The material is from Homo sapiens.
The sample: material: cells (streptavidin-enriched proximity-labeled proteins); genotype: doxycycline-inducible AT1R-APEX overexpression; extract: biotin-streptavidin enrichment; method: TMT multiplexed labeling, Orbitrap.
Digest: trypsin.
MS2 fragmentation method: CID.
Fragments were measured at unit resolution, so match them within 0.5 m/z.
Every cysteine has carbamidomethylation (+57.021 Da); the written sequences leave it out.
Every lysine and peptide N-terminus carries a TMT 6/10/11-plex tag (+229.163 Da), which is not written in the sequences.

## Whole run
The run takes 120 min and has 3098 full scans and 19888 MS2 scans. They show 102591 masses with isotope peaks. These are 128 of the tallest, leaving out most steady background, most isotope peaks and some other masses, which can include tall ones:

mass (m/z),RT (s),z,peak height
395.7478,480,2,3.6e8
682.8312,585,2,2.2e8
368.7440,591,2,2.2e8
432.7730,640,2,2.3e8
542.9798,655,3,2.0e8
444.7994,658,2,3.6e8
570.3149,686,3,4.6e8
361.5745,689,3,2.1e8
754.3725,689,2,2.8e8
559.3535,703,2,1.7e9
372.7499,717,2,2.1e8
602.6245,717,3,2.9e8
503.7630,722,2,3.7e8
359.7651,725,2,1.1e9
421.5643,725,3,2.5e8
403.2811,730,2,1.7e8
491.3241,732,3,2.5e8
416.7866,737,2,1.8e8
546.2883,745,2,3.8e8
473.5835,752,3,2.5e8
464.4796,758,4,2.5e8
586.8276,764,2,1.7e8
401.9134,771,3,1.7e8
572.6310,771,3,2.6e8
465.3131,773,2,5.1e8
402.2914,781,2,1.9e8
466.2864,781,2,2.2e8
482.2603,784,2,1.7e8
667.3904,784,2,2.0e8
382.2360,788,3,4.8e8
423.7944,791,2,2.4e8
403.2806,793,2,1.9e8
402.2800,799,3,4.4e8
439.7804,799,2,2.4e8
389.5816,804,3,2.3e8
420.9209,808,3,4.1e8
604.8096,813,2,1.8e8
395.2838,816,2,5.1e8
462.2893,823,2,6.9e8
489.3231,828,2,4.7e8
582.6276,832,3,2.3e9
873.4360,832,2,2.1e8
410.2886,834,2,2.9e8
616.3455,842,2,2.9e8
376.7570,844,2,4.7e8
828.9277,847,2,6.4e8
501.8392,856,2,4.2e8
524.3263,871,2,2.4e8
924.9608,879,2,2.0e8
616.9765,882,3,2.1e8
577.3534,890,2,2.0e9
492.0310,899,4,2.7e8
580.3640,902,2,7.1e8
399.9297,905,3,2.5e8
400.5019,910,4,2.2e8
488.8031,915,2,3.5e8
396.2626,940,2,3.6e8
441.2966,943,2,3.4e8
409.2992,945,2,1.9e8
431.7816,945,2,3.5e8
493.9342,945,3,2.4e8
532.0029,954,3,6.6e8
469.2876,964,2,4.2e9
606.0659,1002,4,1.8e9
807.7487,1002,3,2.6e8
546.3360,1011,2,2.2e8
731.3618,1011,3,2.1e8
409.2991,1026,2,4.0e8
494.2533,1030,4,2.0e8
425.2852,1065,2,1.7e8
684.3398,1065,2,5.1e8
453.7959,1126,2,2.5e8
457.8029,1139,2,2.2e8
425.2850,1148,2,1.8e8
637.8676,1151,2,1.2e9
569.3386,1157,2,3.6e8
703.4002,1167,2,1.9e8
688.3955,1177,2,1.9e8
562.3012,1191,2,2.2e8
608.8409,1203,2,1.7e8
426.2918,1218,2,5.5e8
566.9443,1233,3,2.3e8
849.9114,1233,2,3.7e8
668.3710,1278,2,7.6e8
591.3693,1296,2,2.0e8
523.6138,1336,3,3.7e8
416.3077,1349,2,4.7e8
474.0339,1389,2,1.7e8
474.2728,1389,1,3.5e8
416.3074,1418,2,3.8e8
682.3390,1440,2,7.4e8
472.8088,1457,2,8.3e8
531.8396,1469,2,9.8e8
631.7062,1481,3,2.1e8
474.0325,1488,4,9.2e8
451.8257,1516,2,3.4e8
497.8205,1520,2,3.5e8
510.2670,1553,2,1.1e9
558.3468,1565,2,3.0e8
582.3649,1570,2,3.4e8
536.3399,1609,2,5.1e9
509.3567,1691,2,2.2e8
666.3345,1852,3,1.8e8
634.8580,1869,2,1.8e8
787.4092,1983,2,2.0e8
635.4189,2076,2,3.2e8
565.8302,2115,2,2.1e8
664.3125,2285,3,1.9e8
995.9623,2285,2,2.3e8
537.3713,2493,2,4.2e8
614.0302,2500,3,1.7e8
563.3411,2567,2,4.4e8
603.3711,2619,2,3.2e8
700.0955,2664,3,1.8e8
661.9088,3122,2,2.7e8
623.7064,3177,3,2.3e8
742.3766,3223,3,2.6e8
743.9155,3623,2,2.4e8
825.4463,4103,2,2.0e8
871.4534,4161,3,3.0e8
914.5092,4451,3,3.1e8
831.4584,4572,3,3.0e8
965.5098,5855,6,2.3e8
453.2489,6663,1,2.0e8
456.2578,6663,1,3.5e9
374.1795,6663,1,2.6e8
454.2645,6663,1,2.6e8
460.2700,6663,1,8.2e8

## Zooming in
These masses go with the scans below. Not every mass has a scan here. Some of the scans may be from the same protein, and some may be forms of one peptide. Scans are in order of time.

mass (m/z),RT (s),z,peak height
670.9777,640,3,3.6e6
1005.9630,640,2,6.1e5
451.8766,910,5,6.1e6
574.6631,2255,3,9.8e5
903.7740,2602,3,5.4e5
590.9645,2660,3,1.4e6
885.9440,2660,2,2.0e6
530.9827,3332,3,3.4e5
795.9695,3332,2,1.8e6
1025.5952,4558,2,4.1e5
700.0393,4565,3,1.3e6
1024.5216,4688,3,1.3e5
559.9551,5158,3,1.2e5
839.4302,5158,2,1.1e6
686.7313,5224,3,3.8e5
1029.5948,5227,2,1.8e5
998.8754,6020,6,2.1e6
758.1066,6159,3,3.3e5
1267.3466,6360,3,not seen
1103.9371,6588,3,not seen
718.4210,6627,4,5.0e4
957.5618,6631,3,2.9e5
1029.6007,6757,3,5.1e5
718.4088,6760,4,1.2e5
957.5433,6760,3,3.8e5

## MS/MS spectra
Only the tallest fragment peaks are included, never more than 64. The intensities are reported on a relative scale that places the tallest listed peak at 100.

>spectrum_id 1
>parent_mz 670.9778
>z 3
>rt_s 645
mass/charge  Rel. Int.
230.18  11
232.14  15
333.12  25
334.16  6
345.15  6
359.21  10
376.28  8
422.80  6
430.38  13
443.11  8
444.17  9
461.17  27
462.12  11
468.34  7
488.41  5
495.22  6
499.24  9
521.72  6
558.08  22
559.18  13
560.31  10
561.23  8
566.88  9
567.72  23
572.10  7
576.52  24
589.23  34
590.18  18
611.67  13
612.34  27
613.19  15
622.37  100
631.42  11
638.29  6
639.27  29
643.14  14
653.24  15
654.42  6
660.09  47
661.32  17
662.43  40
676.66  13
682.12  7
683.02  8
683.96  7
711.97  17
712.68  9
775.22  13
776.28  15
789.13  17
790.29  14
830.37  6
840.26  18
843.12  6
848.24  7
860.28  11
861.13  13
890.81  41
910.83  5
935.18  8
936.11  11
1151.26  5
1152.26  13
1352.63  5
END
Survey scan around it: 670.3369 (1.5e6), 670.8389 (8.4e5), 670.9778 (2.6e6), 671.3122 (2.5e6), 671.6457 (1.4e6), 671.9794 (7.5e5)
Candidate sequences:
  SLQGCCSEAEAQQTGR (prob. 0.99)
Peak annotations: 232.14: y2, 333.12: y3, 430.38: b2 or y8++, 443.11: y4-H2O, 444.17: y4-NH3, 461.17: y4, 462.12: y4 M+1, 495.22: y9++, 558.08: b3, 572.10: y5-NH3, 576.52: b8++, 589.23: y5, 590.18: y5 M+1, 611.67: b9++, 643.14: y6-NH3, 660.09: y6, 676.66: b10++, 711.97: b11++, 775.22: b5, 776.28: b12++, 789.13: y7, 840.26: b13++, 848.24: y15++, 860.28: y8, 890.81: b14++, 935.18: b6, 1151.26: b8

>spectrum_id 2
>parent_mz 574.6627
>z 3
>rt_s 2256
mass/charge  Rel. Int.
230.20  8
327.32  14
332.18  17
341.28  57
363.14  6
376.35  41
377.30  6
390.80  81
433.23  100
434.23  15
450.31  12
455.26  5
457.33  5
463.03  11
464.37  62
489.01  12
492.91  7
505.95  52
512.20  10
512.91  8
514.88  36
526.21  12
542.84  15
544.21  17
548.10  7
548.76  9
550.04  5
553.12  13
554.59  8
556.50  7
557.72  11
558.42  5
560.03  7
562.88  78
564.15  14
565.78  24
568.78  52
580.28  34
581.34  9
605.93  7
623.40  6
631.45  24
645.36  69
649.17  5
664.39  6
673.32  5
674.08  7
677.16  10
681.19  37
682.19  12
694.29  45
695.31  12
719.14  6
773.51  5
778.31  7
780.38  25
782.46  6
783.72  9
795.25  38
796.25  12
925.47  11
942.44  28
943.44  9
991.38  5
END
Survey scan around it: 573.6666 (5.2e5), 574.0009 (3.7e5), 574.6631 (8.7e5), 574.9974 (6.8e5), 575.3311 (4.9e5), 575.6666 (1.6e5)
Candidate sequences:
  QVSHVFTNFGK (prob. 0.99)
Peak annotations: 341.28: b4++, 376.35: y1, 377.30: y1 M+1, 390.80: b5++, 433.23: y2, 434.23: y2 M+1, 455.26: b6-H2O++, 457.33: b2, 464.37: b6++, 505.95: b7-H2O++, 512.20: y7-H2O++, 514.88: b7++, 526.21: b3-H2O, 544.21: b3, 562.88: b8-H2O++, 568.78: p-H2O+++, 580.28: y3, 581.34: y3 M+1, 645.36: b9++, 681.19: b4, 682.19: b4 M+1, 694.29: y4, 695.31: y4 M+1, 778.31: y5-NH3, 780.38: b5, 795.25: y5, 796.25: y5 M+1, 925.47: y6-NH3, 942.44: y6, 943.44: y6 M+1

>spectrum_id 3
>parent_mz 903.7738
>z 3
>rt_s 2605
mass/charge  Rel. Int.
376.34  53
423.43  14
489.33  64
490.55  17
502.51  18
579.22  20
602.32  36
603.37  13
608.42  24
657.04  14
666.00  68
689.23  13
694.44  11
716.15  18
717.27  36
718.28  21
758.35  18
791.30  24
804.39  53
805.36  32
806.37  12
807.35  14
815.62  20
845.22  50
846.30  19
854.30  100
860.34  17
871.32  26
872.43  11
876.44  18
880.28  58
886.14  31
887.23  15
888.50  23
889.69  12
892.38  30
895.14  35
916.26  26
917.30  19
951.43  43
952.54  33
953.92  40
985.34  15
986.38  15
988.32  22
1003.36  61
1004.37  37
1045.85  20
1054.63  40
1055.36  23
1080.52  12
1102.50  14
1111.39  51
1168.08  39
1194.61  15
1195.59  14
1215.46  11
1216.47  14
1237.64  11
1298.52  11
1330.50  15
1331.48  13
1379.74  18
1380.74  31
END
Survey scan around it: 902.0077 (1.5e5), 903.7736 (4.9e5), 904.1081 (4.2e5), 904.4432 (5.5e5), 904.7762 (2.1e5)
Candidate sequences:
  YGEHEASPDN[+0.9840]GQNEFSDIIK (prob. 0.95)
Peak annotations: 376.34: y1, 423.43: b5++, 489.33: y2, 579.22: b3, 602.32: y3, 603.37: y3 M+1, 608.42: b9++, 666.00: b10++, 694.44: b11++, 716.15: b4, 717.27: y4, 718.28: y4 M+1, 758.35: b12++, 804.39: y5, 815.62: b13++, 845.22: b5, 846.30: b5 M+1, 854.30: y13++, 880.28: b14++, 916.26: b6, 917.30: b6 M+1, 951.43: y6, 952.54: y6 M+1, 985.34: b7-H2O, 1003.36: b7, 1004.37: b7 M+1, 1054.63: b17++, 1080.52: y7, 1111.39: b18++, 1194.61: y8, 1195.59: y8 M+1, 1215.46: b9, 1330.50: b10, 1331.48: b10 M+1, 1379.74: y10

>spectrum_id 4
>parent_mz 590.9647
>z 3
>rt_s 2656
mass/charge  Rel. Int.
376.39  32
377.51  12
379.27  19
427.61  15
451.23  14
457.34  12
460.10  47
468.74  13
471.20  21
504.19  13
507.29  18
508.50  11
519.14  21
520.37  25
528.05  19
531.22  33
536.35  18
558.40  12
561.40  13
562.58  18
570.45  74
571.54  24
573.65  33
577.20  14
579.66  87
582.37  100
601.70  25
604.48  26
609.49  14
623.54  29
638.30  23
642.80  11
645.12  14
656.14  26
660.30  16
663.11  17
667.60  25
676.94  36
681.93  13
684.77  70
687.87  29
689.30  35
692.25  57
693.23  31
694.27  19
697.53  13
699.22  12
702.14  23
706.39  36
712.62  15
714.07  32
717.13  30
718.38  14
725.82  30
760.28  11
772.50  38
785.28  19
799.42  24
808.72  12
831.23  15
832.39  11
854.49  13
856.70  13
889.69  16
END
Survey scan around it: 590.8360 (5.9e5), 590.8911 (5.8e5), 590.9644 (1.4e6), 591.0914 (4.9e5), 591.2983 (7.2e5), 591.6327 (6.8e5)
Candidate sequences:
  NLIFNSCGEQGFR (prob. 0.98)
Peak annotations: 379.27: y3, 457.34: b2, 460.10: b6++, 507.29: y4, 570.45: b3, 571.54: b3 M+1, 714.07: y12++

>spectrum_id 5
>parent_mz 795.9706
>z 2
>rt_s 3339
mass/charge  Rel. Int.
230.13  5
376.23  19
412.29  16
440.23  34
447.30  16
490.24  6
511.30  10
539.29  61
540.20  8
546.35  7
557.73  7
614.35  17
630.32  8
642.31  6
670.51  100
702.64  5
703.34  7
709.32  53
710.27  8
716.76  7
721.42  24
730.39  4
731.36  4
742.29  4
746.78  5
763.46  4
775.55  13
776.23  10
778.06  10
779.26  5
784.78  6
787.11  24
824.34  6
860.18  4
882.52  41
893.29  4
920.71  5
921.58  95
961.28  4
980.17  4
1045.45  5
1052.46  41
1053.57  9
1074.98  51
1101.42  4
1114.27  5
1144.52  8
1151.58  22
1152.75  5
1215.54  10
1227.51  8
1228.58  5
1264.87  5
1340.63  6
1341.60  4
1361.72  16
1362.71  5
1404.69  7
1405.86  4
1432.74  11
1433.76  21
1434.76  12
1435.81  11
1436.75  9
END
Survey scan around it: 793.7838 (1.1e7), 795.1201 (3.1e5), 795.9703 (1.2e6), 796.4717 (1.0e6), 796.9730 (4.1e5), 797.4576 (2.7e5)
Candidate sequences:
  PIVMPDYVAK (prob. 0.99)
Peak annotations: 376.23: y1, 412.29: a2, 440.23: b2, 447.30: y2, 511.30: a3, 539.29: b3, 540.20: b3 M+1, 546.35: y3, 642.31: a4, 670.51: b4, 709.32: y4, 710.27: y4 M+1, 787.11: p-H2O++, 824.34: y5, 882.52: b6, 921.58: y6, 1045.45: b7, 1052.46: y7, 1053.57: y7 M+1, 1144.52: b8, 1151.58: y8, 1152.75: y8 M+1, 1215.54: b9, 1264.87: y9

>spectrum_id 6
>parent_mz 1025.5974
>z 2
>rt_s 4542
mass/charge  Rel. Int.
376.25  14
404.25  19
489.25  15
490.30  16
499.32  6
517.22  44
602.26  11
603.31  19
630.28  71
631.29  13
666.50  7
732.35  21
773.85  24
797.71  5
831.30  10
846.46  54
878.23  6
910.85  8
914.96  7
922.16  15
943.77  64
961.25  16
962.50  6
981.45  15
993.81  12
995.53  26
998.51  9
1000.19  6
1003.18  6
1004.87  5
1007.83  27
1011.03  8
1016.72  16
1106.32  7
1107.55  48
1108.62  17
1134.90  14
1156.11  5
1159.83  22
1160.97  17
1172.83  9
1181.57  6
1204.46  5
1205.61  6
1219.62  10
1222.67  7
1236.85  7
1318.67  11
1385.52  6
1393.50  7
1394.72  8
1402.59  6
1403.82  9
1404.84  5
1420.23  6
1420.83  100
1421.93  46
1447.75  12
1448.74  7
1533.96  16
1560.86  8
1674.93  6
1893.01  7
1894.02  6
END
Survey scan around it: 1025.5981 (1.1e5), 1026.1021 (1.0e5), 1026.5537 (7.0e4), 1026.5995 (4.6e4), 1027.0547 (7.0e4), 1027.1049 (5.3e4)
Candidate sequences:
  SSLLPTDYLVEINK (prob. 0.99)
Peak annotations: 376.25: y1 or a2, 404.25: b2, 489.25: a3, 490.30: y2, 499.32: b3-H2O, 517.22: b3, 602.26: a4, 603.31: y3, 630.28: b4, 631.29: b4 M+1, 732.35: y4, 831.30: y5, 943.77: b7, 1016.72: p-H2O++, 1106.32: b8, 1107.55: y7, 1108.62: y7 M+1, 1204.46: y8-H2O, 1205.61: y8-NH3, 1219.62: b9, 1222.67: y8, 1318.67: b10, 1402.59: y10-H2O, 1403.82: y10-NH3, 1404.84: y10-NH3 M+1, 1420.83: y10, 1421.93: y10 M+1, 1447.75: b11, 1448.74: b11 M+1, 1533.96: y11, 1560.86: b12, 1674.93: b13

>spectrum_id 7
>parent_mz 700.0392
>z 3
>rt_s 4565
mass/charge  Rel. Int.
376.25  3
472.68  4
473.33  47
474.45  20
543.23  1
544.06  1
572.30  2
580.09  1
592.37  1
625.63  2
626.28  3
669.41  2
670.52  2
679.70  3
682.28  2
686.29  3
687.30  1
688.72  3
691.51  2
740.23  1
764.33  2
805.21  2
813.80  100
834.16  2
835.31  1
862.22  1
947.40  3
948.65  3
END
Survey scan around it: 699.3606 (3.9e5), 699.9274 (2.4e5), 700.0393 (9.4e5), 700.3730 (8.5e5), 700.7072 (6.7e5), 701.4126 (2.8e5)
Candidate sequences:
  NFDEVISCFANVPK (prob. 0.99)
Peak annotations: 376.25: y1, 473.33: y2, 474.45: y2 M+1, 686.29: y4, 687.30: y4 M+1, 813.80: b12++, 834.16: b5, 835.31: b5 M+1, 947.40: b6

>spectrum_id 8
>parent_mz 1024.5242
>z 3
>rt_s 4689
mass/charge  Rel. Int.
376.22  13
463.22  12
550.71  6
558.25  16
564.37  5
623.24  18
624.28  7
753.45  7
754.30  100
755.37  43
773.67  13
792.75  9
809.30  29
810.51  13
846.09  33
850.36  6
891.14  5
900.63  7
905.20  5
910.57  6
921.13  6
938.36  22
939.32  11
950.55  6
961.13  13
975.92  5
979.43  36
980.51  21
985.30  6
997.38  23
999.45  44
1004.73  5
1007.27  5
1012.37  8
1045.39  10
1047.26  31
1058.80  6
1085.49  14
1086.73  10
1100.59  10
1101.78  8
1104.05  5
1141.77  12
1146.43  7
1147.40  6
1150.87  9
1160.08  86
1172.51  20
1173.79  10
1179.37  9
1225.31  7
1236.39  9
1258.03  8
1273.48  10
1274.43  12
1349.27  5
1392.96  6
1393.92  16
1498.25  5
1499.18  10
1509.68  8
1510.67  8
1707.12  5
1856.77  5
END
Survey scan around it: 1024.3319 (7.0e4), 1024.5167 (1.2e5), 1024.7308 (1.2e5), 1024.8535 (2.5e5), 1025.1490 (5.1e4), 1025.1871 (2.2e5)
Candidate sequences:
  NLTPVPGAPSQTCFVTSFEWCSK (prob. 0.90)
Peak annotations: 376.22: y1, 463.22: y2, 558.25: b3, 623.24: y3, 624.28: y3 M+1, 754.30: b5, 755.37: b5 M+1, 809.30: y4, 850.36: b14++, 938.36: y5, 939.32: y5 M+1, 950.55: b16++, 979.43: b8, 980.51: b8 M+1, 1047.26: y15++, 1085.49: y6, 1172.51: y7, 1225.31: b20++, 1258.03: y20++, 1273.48: y8

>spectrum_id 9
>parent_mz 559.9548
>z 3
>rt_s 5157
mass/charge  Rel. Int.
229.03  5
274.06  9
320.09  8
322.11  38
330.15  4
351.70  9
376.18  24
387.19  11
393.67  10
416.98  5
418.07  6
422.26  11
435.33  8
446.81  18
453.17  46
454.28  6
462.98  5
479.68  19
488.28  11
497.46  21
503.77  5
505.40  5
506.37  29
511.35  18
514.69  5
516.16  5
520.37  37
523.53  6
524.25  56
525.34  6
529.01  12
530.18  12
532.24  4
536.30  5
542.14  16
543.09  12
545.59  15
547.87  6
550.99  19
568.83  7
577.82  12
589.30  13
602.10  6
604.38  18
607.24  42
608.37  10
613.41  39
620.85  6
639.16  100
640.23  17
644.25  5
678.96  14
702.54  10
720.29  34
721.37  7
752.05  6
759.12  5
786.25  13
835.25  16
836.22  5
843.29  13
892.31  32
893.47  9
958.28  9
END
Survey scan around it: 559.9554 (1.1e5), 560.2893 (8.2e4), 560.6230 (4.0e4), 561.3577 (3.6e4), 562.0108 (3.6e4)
Candidate sequences:
  YLTLDGFDAMFR (prob. 0.99)
Peak annotations: 320.09: y5++, 322.11: y2, 393.67: y6++, 422.26: y7++, 446.81: b6++, 453.17: y3, 454.28: y3 M+1, 479.68: y8++, 488.28: b2-H2O, 506.37: b2, 511.35: b7-H2O++, 520.37: b7++, 524.25: y4, 525.34: y4 M+1, 536.30: y9++, 568.83: b8-H2O++, 577.82: b8++ or y10-H2O++, 589.30: b3-H2O, 604.38: b9-H2O++, 607.24: b3, 608.37: b3 M+1, 613.41: b9++, 639.16: y5, 640.23: y5 M+1, 678.96: b10++, 720.29: b4, 721.37: b4 M+1, 786.25: y6, 835.25: b5, 836.22: b5 M+1, 843.29: y7, 892.31: b6, 893.47: b6 M+1, 958.28: y8

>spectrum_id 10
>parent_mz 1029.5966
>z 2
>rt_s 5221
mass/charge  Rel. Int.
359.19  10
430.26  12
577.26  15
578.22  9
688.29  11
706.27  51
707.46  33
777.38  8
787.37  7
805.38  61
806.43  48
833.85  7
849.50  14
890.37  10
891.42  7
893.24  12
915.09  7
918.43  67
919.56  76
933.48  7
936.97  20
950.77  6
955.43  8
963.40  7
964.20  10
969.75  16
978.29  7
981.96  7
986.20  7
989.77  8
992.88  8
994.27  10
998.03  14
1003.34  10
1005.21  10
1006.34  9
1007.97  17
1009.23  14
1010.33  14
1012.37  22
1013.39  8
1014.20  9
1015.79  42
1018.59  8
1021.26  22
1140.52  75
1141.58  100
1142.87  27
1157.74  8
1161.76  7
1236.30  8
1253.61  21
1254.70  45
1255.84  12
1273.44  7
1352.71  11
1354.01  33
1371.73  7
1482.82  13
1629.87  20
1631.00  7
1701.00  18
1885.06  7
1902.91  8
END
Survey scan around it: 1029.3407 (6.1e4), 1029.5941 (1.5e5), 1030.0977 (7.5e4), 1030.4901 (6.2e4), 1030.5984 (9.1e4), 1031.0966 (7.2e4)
Candidate sequences:
  SLFEVLPQQVTIDAIR (prob. 0.99)
Peak annotations: 359.19: y3, 430.26: b2, 577.26: b3, 688.29: y6 or b4-H2O, 706.27: b4, 777.38: a5, 805.38: b5, 890.37: a6, 918.43: b6, 1021.26: p-NH3++, 1140.52: y10, 1253.61: y11, 1352.71: y12

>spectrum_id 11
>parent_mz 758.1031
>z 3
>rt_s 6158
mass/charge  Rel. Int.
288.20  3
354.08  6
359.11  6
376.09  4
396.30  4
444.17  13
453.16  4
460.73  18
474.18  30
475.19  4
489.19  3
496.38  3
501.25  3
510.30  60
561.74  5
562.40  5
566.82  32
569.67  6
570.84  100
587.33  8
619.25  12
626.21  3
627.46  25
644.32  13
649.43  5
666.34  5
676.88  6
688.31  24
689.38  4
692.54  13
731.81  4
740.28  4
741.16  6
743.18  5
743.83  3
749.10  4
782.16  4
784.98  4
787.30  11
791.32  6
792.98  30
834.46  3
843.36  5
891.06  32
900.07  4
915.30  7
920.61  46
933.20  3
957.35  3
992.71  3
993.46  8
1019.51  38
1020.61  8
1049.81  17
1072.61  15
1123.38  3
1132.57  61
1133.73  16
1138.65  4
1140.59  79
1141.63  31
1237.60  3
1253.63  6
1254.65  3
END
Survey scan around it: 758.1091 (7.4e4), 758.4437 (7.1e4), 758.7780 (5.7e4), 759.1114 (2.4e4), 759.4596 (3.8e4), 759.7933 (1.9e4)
Compared with scan 10, this peptide measures about 214.11 Da heavier. The peaks in common include that scan's y3, y10 and y11. Shifted by that mass: scan 10's b2 to 644.32 (b4 here), b3 to 791.32 (b5 here), b4 to 920.61 (b6 here), b5 to 1019.51 (b7 here), b6 to 1132.57 (b8 here).
Candidate sequences:
  LTSLFEVLPQQVTIDAIR (prob. 0.90)
Peak annotations: 288.20: y2, 359.11: y3, 444.17: b2, 460.73: b6++, 474.18: y4, 475.19: y4 M+1, 510.30: b7++, 566.82: b8++, 570.84: y10++, 587.33: y5, 627.46: y11++, 644.32: b4, 676.88: y12++, 688.31: y6, 689.38: y6 M+1, 787.30: y7, 791.32: b5, 792.98: b12++, 834.46: b13-H2O++, 843.36: b13++, 891.06: b14-H2O++, 900.07: b14++, 920.61: b6, 1019.51: b7, 1020.61: b7 M+1, 1049.81: b17++, 1132.57: b8, 1133.73: b8 M+1, 1140.59: y10, 1141.63: y10 M+1, 1253.63: y11, 1254.65: y11 M+1

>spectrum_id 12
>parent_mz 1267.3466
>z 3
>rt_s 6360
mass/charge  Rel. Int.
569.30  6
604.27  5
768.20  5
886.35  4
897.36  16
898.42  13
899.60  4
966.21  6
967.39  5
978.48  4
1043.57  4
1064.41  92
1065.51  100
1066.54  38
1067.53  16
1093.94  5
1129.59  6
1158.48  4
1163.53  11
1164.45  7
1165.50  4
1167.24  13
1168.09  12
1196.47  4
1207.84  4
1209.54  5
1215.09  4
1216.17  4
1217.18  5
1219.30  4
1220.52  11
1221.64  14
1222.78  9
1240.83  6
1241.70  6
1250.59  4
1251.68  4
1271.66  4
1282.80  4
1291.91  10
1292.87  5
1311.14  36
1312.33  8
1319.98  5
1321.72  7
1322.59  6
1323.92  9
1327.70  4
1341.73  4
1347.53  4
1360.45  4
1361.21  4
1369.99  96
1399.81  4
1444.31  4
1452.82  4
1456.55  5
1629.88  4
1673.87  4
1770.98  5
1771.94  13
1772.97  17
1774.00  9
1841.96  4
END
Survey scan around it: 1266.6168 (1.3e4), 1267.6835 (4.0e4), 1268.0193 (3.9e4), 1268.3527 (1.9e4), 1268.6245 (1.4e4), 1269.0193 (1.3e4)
Candidate sequences:
  LLIAQEPLYQCLVTTETFETGVPFSDLEK (prob. 0.90)
Peak annotations: 569.30: b3, 897.36: b6, 1064.41: y7, 1065.51: y17++, 1163.53: y8, 1164.45: y8 M+1, 1220.52: y9, 1321.72: y10, 1322.59: y10 M+1, 1770.98: b13

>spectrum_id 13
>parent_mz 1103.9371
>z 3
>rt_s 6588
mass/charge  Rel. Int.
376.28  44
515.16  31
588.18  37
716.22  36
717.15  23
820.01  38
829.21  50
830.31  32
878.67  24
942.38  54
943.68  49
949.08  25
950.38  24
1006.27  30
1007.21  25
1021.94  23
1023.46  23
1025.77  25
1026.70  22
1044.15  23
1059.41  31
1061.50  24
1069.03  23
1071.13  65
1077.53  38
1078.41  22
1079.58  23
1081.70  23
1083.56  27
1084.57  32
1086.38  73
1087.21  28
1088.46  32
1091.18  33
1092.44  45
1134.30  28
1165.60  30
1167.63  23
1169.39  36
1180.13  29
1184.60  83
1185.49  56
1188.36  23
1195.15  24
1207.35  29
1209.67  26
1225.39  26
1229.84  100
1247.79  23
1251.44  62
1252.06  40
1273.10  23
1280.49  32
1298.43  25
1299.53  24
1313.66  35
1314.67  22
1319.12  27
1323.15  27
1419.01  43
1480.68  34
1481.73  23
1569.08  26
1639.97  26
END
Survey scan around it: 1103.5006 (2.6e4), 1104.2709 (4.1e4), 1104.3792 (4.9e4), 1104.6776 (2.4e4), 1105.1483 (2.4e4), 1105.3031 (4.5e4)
Candidate sequences: unassigned

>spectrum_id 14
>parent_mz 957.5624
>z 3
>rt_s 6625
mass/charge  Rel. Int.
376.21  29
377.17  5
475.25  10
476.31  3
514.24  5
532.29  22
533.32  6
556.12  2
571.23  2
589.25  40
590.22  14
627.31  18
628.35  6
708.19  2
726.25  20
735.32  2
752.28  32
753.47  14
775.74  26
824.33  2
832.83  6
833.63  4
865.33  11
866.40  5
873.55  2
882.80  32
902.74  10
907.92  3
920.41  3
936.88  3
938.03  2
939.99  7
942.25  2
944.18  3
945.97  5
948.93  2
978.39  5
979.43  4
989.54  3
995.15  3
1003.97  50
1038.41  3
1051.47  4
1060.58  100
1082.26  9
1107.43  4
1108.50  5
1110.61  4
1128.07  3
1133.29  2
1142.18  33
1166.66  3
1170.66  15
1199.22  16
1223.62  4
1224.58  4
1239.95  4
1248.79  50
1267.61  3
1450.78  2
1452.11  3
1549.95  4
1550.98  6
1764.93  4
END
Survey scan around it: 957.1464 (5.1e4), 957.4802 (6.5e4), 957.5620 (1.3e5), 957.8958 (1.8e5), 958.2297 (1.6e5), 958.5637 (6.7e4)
Candidate sequences:
  GQVLPADSLLNLVDVELIYGGVK (prob. 0.99)
Peak annotations: 376.21: y1, 377.17: y1 M+1, 475.25: y2, 476.31: y2 M+1, 532.29: y3, 533.32: y3 M+1, 571.23: y4-H2O, 589.25: y4, 590.22: y4 M+1, 627.31: b4, 628.35: b4 M+1, 726.25: b12++, 735.32: y5-NH3, 752.28: y5, 753.47: y5 M+1, 775.74: b13++, 832.83: b14++, 865.33: y6, 866.40: y6 M+1, 873.55: b15-H2O++, 882.80: b15++, 978.39: y7, 1003.97: b17++, 1060.58: b18++, 1107.43: y8, 1110.61: b9, 1223.62: b10, 1450.78: b12, 1549.95: b13

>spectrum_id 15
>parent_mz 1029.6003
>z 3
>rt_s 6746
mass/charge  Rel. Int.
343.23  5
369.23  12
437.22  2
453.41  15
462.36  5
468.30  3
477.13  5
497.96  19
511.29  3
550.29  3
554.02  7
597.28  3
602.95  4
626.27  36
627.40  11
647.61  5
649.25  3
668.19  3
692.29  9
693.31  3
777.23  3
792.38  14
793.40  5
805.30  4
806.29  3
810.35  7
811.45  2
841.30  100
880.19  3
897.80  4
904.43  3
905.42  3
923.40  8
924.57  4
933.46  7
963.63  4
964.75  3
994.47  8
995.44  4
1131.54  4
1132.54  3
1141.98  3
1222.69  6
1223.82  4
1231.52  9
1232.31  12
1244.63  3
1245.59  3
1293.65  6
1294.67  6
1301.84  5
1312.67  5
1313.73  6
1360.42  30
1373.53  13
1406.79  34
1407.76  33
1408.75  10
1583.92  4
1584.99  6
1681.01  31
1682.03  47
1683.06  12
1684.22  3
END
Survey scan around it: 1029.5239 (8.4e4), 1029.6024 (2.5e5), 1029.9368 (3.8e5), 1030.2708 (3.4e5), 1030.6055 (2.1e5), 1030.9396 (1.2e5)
Candidate sequences:
  LPADPSLALDALPPELLVQVLSHVPPR (prob. 0.99)
Peak annotations: 343.23: b1, 369.23: y3, 468.30: y4, 497.96: b8++, 511.29: b3, 626.27: b4, 627.40: b4 M+1, 692.29: y6, 693.31: y6 M+1, 792.38: y14++ or b6-H2O, 805.30: y7, 806.29: y7 M+1, 810.35: b6, 811.45: b6 M+1, 841.30: y15++, 904.43: y8, 905.42: b7-H2O, 923.40: b7, 924.57: b7 M+1, 994.47: b8, 995.44: b8 M+1, 1131.54: y10, 1222.69: b10, 1223.82: b10 M+1, 1231.52: y23++, 1244.63: y11, 1293.65: b11, 1294.67: b11 M+1, 1406.79: b12, 1407.76: b12 M+1, 1583.92: y14, 1681.01: y15

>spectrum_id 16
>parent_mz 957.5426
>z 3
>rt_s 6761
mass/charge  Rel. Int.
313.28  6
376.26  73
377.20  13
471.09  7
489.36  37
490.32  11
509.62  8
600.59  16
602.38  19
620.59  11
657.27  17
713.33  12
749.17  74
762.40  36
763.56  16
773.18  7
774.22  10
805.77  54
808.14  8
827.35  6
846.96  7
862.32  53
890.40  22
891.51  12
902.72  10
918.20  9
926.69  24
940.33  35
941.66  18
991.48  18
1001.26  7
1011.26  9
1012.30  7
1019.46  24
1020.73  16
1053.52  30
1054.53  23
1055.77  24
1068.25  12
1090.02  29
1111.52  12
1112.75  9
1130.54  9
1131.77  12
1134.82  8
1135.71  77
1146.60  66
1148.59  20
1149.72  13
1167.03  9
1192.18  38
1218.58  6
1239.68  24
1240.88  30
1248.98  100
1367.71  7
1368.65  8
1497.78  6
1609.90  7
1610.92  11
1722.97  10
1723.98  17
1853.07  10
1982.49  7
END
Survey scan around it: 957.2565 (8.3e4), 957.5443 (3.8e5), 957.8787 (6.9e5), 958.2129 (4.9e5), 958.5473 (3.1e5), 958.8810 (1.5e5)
Candidate sequences:
  LQEINILWQELLEEQCLLK (prob. 0.99)
Peak annotations: 376.26: y1, 377.20: y1 M+1, 489.36: y2, 490.32: y2 M+1, 602.38: y3, 713.33: b4, 749.17: b10++, 762.40: y4, 763.56: y4 M+1, 805.77: b11++, 827.35: b5, 862.32: b12++, 890.40: y5, 891.51: y5 M+1, 926.69: b13++, 940.33: b6, 991.48: b14++, 1019.46: y6, 1053.52: b7, 1054.53: b7 M+1, 1130.54: y7-H2O, 1148.59: y7, 1149.72: y7 M+1, 1239.68: b8, 1367.71: b9, 1609.90: b11, 1722.97: b12

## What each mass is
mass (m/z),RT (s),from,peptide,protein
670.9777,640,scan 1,SLQGCCSEAEAQQTGR,GARRE1
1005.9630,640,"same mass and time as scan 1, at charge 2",SLQGCCSEAEAQQTGR,GARRE1
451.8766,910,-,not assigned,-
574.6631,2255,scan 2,QVSHVFTNFGK,FBXO17
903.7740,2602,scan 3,YGEHEASPDN[+0.9840]GQNEFSDIIK,UTRN
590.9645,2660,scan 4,NLIFNSCGEQGFR,FBXO17
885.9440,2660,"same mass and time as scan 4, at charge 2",NLIFNSCGEQGFR,FBXO17
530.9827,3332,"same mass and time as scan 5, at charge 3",PIVMPDYVAK,MARVELD2
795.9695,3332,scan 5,PIVMPDYVAK,MARVELD2
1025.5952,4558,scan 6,SSLLPTDYLVEINK,UTRN
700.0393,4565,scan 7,NFDEVISCFANVPK,ACACB
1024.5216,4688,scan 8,NLTPVPGAPSQTCFVTSFEWCSK,FBXO17
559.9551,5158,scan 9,YLTLDGFDAMFR,CYFIP1
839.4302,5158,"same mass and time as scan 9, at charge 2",YLTLDGFDAMFR,CYFIP1
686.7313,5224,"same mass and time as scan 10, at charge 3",SLFEVLPQQVTIDAIR,UTRN
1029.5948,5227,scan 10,SLFEVLPQQVTIDAIR,UTRN
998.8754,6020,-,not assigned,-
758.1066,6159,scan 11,LTSLFEVLPQQVTIDAIR,UTRN
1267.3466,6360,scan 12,LLIAQEPLYQCLVTTETFETGVPFSDLEK,UTRN
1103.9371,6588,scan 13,not assigned,-
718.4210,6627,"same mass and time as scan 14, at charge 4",GQVLPADSLLNLVDVELIYGGVK,ACACB
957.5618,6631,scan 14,GQVLPADSLLNLVDVELIYGGVK,ACACB
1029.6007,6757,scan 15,LPADPSLALDALPPELLVQVLSHVPPR,FBXO17
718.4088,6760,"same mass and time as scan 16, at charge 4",LQEINILWQELLEEQCLLK,UTRN
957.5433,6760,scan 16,LQEINILWQELLEEQCLLK,UTRN

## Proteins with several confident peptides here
- Scans 2, 4, 8 and 15: 4 peptides of F-box only protein 17 (FBXO17, Q96EF6). These scans cover residues 10-36, 108-120, 136-158 and 231-241 of its 278 residues.
- Scans 3, 6, 10, 11, 12 and 16: 6 peptides of Utrophin (UTRN, P46939). These scans cover residues 4-23, 247-264, 524-542, 1749-1777 and 1865-1878 of its 3433 residues.
- Scans 7 and 14: 2 peptides of Acetyl-CoA carboxylase 2 (ACACB, O00763). These scans cover residues 801-823 and 1381-1394 of its 2458 residues.